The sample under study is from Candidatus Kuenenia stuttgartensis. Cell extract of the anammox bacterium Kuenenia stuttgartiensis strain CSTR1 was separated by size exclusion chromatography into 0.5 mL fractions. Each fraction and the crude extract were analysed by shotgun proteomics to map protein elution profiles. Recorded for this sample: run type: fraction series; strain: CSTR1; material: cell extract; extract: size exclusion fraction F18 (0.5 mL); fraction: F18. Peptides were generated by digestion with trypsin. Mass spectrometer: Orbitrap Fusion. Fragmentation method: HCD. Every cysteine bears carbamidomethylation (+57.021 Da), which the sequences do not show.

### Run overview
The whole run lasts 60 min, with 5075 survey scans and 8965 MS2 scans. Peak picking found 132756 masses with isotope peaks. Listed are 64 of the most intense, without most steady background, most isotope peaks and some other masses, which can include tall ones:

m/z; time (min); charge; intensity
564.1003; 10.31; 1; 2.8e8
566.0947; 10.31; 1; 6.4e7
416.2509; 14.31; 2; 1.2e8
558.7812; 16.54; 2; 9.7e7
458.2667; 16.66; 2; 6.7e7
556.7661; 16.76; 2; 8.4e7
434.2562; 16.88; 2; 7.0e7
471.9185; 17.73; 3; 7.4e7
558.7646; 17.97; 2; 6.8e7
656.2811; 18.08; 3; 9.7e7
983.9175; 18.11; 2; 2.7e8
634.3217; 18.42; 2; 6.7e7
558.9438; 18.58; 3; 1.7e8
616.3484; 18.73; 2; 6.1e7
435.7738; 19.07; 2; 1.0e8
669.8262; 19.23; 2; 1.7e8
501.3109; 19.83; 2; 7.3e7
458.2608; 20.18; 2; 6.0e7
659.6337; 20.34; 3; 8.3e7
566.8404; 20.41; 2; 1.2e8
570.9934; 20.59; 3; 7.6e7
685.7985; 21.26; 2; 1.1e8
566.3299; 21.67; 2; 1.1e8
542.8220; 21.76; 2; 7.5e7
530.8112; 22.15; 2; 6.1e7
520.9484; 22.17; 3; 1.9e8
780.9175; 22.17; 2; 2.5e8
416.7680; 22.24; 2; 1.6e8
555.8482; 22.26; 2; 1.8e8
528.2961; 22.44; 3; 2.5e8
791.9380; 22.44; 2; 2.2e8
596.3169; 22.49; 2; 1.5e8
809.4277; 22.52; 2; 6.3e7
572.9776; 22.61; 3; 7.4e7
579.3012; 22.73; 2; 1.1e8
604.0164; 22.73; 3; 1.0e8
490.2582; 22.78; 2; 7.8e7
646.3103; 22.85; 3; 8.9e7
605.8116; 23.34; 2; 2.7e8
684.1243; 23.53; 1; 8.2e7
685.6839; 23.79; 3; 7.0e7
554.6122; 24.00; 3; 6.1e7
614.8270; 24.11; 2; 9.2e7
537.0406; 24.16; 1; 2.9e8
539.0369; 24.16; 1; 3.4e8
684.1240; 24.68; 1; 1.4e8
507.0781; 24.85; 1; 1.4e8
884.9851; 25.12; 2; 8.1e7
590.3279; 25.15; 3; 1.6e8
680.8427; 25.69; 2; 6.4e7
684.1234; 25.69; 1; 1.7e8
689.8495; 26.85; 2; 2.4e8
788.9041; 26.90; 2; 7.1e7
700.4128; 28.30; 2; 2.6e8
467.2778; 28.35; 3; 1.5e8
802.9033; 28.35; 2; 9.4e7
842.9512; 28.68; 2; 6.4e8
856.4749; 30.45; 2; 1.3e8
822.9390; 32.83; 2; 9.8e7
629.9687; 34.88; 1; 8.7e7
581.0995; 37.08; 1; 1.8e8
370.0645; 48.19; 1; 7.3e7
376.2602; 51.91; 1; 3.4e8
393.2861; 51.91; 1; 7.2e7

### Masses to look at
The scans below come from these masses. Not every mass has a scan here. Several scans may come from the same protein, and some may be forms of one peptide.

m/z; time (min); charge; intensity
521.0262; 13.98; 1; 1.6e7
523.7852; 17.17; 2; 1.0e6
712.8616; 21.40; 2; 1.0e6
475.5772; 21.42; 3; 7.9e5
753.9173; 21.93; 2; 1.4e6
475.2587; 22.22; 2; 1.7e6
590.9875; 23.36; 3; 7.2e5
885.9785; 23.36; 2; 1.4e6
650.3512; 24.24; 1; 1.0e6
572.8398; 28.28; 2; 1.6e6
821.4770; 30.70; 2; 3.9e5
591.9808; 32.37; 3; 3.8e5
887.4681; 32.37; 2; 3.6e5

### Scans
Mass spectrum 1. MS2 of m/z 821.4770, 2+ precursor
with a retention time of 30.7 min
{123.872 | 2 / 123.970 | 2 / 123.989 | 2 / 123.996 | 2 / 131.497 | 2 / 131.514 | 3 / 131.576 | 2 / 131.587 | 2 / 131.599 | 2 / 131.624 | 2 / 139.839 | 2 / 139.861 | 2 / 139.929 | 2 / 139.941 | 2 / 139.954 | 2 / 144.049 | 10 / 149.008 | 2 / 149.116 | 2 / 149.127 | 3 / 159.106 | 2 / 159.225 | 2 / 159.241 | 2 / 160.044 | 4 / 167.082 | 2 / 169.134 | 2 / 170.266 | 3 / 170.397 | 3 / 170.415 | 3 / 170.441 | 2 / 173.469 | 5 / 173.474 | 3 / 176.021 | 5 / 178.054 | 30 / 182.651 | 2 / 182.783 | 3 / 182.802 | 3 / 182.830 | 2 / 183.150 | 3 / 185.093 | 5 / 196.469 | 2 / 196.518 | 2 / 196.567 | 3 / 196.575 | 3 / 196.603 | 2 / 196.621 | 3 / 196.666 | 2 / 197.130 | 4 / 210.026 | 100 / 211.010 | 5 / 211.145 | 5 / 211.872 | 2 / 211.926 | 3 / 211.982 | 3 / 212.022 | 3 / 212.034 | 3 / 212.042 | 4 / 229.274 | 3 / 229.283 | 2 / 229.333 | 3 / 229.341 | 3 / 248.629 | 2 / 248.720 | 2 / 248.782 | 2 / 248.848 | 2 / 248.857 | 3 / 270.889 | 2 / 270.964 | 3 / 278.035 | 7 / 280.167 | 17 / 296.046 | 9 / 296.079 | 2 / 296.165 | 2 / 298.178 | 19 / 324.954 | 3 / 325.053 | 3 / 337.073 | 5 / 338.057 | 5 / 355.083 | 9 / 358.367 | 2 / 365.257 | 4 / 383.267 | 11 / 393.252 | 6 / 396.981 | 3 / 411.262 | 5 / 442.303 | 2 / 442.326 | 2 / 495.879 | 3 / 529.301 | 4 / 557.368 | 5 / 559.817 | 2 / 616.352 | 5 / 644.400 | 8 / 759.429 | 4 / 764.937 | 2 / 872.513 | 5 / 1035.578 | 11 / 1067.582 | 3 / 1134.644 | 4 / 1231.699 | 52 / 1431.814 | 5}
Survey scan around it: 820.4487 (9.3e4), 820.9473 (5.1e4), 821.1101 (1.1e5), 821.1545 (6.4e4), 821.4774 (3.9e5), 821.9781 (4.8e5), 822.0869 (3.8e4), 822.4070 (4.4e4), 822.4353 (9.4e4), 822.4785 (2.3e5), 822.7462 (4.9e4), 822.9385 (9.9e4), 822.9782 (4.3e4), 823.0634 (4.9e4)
Putative peptide: IPSIPVYIDSPLTVK
Estimated probability: 99%
Matched peaks:
1231.699,y11
298.178,b3
280.167,b3-H2O
383.267,a4
1035.578,y9
644.400,y6
393.252,b4-H2O
411.262,b4
211.145,b2
1431.814,y13
616.352,y11²⁺
872.513,y8
557.368,y5
759.429,y7
1134.644,y10
183.150,a2
1067.582,b10-H2O
764.937,y14²⁺
442.303,y4-H2O

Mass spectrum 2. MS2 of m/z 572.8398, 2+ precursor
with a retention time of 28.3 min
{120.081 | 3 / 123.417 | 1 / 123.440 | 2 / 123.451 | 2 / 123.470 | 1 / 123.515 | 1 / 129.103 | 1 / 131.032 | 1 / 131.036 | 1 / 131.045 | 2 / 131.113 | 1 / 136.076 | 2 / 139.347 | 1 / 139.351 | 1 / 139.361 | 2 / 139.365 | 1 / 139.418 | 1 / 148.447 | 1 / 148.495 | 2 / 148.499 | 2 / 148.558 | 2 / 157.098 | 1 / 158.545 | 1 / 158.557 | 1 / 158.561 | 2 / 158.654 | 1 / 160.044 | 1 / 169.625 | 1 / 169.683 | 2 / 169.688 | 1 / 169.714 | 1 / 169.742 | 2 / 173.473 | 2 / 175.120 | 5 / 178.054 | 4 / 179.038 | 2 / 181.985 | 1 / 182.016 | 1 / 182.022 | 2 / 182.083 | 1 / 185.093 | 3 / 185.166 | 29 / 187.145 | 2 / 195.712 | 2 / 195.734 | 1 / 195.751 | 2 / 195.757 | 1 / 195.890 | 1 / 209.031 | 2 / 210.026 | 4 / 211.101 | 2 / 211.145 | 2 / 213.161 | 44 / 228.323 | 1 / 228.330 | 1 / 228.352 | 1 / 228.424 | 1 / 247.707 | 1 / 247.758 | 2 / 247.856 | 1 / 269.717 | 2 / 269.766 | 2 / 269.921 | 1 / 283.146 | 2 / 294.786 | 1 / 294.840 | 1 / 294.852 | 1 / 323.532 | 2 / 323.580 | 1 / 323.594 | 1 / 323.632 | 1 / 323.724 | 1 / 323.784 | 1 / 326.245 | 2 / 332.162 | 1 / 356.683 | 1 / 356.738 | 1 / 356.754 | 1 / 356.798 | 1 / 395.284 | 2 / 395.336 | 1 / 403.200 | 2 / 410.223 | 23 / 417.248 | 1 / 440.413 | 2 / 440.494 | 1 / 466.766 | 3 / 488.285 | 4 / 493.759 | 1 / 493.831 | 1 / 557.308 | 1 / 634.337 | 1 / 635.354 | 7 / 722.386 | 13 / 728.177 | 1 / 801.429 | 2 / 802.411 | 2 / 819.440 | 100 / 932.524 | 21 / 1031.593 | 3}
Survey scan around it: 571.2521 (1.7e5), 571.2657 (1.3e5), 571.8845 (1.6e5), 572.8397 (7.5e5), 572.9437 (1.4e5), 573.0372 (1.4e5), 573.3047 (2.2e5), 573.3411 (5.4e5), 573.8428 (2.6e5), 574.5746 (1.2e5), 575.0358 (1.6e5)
Putative peptide: IVIPSFALER
Estimated probability: 99%
Matched peaks:
819.440,y7
213.161,b2
185.166,a2
410.223,y7²⁺
932.524,y8
722.386,y6
635.354,y5
175.120,y1
488.285,y4
466.766,y8²⁺
120.081,imm F
1031.593,y9
185.093,internal-PS
801.429,y7-H2O
403.200,internal-PSFA
802.411,y7-NH3
326.245,b3
211.145,internal-IP
417.248,y3
157.098,internal-PS-CO
332.162,internal-PSF

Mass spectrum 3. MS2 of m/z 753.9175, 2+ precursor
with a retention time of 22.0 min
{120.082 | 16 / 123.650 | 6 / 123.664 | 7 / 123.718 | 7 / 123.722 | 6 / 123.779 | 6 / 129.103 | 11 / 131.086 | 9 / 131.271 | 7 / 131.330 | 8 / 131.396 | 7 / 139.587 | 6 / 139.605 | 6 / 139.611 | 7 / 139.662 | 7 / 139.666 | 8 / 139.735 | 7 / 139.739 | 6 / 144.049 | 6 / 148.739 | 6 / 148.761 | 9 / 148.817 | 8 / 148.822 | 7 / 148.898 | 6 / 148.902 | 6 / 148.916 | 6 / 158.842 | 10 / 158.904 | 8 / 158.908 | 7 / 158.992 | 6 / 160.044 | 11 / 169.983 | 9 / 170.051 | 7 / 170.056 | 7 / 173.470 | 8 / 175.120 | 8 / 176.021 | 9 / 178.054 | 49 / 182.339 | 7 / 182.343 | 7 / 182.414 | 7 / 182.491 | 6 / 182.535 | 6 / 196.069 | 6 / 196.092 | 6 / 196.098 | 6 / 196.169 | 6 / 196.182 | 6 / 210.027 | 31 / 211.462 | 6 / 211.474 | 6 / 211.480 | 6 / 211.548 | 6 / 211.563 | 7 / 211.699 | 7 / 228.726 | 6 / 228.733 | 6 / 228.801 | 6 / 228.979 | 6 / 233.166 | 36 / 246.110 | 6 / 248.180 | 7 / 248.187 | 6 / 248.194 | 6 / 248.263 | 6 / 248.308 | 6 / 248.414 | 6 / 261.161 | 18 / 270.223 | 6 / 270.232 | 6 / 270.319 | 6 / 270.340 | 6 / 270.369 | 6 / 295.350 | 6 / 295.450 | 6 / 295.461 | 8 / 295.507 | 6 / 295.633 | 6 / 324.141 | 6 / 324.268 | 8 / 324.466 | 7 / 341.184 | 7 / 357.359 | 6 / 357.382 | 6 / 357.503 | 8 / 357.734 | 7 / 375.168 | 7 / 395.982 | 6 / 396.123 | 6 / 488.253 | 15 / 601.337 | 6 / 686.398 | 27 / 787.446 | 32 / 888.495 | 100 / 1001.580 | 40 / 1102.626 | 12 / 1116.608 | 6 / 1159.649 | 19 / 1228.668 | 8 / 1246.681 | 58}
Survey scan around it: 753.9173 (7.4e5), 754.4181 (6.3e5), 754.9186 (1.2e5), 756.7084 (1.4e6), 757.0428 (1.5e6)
Putative peptide: IFSGTITTGQQVVR
Estimated probability: 99%
Matched peaks:
888.495,y8
1246.681,y12
1001.580,y9
233.166,a2
787.446,y7
686.398,y6
1159.649,y11
261.161,b2
120.082,imm F
488.253,b5-H2O
1102.626,y10
1228.668,y12-H2O
175.120,y1
601.337,b6-H2O
246.110,internal-SGT

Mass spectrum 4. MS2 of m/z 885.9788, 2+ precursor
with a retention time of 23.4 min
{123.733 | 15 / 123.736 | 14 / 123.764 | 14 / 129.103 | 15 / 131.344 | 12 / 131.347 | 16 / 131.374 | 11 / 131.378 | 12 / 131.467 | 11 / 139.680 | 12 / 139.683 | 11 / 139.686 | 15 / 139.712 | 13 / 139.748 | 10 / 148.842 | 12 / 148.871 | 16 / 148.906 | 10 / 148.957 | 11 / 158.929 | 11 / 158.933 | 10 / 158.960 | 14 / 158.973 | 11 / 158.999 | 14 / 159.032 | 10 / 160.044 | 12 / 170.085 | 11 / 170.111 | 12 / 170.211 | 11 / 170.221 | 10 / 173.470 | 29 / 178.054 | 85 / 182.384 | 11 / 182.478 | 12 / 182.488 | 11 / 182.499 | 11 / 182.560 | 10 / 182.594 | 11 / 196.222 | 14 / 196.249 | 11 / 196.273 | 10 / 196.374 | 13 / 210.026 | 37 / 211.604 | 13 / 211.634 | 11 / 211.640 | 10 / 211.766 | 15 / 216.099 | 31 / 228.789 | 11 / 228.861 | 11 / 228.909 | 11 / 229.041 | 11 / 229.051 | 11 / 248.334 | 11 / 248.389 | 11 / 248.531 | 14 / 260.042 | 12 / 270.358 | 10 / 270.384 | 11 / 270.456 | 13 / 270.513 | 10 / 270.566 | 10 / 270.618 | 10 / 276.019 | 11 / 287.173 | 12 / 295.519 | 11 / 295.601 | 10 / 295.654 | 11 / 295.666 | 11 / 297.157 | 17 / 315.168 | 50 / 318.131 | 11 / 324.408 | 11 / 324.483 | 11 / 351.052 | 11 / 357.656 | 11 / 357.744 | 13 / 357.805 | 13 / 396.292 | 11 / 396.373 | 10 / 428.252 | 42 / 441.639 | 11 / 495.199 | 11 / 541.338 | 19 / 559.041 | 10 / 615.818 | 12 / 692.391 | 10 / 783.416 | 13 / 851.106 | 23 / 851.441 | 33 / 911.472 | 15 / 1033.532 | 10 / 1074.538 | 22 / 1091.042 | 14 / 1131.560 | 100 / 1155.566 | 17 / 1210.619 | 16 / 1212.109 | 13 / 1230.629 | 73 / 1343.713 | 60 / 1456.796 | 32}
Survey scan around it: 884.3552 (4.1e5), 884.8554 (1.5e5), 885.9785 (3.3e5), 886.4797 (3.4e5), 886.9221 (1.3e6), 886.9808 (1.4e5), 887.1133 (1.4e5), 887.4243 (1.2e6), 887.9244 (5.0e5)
Putative peptide: NTVIIVGYQAEHTLGR
Estimated probability: 99%
Matched peaks:
1131.560,y10
1230.629,y11
1343.713,y12
315.168,b3
428.252,b4
1456.796,y13
216.099,b2
1074.538,y9
541.338,b5
297.157,b3-H2O
911.472,y8
783.416,y7
287.173,a3
615.818,y11²⁺

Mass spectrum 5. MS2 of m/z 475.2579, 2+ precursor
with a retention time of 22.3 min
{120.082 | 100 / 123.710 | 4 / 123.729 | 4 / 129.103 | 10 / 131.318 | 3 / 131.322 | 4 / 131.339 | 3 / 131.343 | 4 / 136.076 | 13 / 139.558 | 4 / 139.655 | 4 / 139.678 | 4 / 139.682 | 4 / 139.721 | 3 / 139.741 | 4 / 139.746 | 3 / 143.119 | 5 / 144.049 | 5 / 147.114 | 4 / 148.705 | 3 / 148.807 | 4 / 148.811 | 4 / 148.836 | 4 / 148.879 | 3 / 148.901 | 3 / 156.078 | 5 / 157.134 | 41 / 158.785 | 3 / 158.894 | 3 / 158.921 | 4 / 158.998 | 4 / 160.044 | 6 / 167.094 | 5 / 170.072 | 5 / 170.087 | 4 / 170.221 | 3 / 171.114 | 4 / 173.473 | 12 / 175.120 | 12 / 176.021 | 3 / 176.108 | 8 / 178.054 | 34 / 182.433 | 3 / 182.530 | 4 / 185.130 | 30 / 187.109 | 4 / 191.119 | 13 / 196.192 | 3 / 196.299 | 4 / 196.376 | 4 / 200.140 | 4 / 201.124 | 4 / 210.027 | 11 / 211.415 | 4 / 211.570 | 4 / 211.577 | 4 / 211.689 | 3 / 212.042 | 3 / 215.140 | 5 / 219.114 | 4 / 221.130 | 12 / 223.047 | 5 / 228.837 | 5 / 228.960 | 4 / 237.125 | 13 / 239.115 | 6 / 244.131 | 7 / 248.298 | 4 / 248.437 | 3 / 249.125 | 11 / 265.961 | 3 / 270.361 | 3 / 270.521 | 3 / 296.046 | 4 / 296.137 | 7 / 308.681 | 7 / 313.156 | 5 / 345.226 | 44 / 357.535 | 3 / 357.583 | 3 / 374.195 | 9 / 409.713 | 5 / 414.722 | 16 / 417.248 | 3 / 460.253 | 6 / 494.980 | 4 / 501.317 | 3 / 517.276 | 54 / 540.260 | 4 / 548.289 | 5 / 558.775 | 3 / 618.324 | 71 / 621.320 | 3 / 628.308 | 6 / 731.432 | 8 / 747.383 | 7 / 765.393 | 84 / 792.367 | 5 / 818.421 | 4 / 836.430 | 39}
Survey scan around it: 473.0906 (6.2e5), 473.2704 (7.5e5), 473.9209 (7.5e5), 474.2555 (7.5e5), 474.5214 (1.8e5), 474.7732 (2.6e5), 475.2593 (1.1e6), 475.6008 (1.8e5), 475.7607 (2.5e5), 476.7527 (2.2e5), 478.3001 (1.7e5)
Putative peptide: LAFTGDLGR
Estimated probability: 99%
Matched peaks:
120.082,imm F
765.393,y7
618.324,y6
517.276,y5
345.226,y3
157.134,a2
836.430,y8
185.130,b2
191.119,internal-AF-CO
175.120,y1
221.130,internal-FT-CO
249.125,internal-FT
374.195,y7-H2O²⁺
747.383,y7-H2O
460.253,y4
143.119,internal-LG-CO
409.713,y8-H2O²⁺
171.114,internal-LG
219.114,internal-AF
818.421,y8-H2O

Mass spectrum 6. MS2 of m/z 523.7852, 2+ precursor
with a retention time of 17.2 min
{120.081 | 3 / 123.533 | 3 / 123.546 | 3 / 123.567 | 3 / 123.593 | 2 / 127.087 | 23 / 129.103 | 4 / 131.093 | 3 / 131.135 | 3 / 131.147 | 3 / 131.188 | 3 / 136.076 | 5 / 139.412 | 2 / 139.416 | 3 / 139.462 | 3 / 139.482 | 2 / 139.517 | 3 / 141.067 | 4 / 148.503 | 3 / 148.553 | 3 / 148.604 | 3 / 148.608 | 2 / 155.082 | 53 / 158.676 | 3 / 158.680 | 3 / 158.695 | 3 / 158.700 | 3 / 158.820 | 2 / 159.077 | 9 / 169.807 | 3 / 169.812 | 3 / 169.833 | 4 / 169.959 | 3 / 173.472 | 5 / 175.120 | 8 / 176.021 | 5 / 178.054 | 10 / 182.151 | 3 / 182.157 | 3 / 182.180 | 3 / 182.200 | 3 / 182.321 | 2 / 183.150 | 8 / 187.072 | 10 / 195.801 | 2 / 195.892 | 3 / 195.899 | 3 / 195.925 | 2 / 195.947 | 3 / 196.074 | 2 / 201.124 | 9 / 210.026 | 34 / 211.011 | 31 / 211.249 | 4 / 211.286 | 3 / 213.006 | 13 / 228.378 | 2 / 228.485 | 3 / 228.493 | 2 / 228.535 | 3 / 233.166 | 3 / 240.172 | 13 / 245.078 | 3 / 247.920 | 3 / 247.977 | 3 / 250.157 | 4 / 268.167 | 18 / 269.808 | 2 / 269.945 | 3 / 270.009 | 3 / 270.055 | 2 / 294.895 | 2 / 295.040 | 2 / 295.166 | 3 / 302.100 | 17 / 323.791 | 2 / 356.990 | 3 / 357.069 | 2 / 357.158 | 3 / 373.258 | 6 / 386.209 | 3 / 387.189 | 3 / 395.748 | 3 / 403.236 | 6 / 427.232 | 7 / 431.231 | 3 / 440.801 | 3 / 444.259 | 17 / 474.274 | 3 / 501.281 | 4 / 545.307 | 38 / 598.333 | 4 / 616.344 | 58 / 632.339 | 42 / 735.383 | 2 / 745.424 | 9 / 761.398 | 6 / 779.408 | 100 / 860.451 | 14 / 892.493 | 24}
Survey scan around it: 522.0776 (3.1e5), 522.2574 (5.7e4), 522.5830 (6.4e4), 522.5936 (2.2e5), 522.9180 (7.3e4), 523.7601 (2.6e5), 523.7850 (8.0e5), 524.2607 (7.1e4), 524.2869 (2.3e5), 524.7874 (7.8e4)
Putative peptide: GPIYATPATR
Estimated probability: 99%
Matched peaks:
779.408,y7
616.344,y6
155.082,b2
545.307,y5
892.493,y8
127.087,a2
268.167,b3
444.259,y4
240.172,a3
175.120,y1
427.232,y4-NH3
761.398,y7-H2O
403.236,a4
136.076,imm Y
598.333,y6-H2O
250.157,b3-H2O
431.231,b4

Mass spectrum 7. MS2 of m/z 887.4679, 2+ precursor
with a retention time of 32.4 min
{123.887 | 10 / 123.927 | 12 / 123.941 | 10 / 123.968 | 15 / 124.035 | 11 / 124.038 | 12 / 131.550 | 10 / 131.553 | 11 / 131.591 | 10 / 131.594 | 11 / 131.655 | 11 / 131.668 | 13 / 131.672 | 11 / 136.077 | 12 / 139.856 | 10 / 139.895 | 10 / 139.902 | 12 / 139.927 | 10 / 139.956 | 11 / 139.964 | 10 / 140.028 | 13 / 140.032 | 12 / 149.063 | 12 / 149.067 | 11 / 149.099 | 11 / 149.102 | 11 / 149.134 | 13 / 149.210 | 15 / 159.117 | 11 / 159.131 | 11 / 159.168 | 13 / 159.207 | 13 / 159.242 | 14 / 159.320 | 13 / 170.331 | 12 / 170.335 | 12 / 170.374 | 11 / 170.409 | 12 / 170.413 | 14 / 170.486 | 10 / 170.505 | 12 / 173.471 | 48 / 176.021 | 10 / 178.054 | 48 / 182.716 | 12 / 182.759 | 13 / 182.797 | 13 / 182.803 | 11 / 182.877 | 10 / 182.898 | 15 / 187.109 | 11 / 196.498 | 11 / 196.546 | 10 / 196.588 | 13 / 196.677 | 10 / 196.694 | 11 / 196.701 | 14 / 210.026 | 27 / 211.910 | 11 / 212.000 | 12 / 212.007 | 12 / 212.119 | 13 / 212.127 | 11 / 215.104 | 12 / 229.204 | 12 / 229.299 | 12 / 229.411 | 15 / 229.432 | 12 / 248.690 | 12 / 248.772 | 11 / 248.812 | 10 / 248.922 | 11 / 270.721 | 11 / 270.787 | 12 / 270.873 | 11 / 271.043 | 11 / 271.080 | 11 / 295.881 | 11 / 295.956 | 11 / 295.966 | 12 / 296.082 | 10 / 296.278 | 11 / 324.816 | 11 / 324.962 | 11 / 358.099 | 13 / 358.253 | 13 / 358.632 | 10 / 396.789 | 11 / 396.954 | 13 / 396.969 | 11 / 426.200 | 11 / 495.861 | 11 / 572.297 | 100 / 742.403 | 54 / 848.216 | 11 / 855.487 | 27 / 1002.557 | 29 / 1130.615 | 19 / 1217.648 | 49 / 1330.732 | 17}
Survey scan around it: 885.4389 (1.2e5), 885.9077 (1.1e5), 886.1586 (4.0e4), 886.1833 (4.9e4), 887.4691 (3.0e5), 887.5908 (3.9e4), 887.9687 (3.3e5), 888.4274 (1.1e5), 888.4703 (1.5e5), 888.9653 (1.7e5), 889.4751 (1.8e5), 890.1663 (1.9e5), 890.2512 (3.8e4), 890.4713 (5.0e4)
Putative peptide: DVAGTLSQFIGIPYHR
Estimated probability: 99%
Matched peaks:
572.297,y4
742.403,y6
1217.648,y10
1002.557,y8
855.487,y7
1130.615,y9
1330.732,y11
136.077,imm Y
215.104,b2
187.109,a2
426.200,b5-H2O

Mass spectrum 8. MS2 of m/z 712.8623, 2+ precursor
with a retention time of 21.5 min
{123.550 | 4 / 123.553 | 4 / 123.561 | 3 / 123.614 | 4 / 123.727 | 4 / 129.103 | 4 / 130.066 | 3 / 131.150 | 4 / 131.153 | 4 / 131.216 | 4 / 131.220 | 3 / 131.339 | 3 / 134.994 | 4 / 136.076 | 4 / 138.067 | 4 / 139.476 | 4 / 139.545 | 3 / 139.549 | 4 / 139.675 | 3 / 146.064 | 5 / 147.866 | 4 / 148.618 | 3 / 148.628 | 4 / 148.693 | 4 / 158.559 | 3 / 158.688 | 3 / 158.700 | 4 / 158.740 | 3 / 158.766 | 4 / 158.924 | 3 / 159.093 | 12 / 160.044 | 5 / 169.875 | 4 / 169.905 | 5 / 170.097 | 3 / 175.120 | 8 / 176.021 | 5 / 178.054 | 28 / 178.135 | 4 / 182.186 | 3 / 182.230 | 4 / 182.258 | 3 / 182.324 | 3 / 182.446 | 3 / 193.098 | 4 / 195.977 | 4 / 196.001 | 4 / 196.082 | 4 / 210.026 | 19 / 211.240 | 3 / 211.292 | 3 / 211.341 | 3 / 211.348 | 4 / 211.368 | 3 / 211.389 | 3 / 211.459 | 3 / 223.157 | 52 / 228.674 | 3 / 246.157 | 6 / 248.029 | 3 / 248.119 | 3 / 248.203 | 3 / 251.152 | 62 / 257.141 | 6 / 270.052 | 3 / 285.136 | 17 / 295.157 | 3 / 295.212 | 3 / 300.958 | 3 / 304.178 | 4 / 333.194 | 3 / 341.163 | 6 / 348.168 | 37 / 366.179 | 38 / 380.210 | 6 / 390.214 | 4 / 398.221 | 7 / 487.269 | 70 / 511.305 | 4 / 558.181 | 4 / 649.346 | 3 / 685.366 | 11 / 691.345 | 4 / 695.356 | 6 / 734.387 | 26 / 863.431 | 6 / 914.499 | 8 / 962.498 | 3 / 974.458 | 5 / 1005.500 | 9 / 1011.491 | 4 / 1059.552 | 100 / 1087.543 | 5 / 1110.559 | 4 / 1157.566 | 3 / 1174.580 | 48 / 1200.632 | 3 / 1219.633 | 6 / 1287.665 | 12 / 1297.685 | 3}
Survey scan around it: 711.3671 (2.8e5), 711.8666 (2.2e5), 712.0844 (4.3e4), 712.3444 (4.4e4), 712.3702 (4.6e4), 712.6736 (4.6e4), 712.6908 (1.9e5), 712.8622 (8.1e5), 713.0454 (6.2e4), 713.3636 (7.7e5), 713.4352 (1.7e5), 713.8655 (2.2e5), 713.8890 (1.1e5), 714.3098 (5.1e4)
Putative peptide: HLDPVEPLYGER
Estimated probability: 99%
Matched peaks:
1059.552,y9
251.152,b2
223.157,a2
1174.580,y10
366.179,b3
348.168,b3-H2O
734.387,y6
1287.665,y11
175.120,y1
863.431,y7
136.076,imm Y
691.345,b6
962.498,y8

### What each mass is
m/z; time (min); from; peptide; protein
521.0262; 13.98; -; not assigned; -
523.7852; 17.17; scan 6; GPIYATPATR; Metallo-beta-lactamase family protein, RNA-specific (Q1PVS7)
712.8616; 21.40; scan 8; HLDPVEPLYGER; Metallo-beta-lactamase family protein, RNA-specific (Q1PVS7)
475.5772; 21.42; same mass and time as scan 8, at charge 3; HLDPVEPLYGER; Metallo-beta-lactamase family protein, RNA-specific (Q1PVS7)
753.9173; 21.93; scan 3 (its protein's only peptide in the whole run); IFSGTITTGQQVVR; bipA (rests on one peptide)
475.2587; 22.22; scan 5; LAFTGDLGR; Metallo-beta-lactamase family protein, RNA-specific (Q1PVS7)
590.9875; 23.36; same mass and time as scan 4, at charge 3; NTVIIVGYQAEHTLGR; Metallo-beta-lactamase family protein, RNA-specific (Q1PVS7)
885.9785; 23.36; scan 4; NTVIIVGYQAEHTLGR; Metallo-beta-lactamase family protein, RNA-specific (Q1PVS7)
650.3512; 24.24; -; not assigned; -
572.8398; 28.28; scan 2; IVIPSFALER; Metallo-beta-lactamase family protein, RNA-specific (Q1PVS7)
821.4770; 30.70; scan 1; IPSIPVYIDSPLTVK; Metallo-beta-lactamase family protein, RNA-specific (Q1PVS7)
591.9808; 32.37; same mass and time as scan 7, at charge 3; DVAGTLSQFIGIPYHR; Metallo-beta-lactamase family protein, RNA-specific (Q1PVS7)
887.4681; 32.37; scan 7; DVAGTLSQFIGIPYHR; Metallo-beta-lactamase family protein, RNA-specific (Q1PVS7)

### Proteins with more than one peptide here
- Scans 1, 2, 4, 5, 6, 7 and 8: 7 peptides of Metallo-beta-lactamase family protein, RNA-specific (KsCSTR_48160, Q1PVS7, Kuenenia stuttgartiensis). These scans cover residues 81-90, 121-148, 185-193, 246-255, 272-286 and 364-379 of its 468 residues.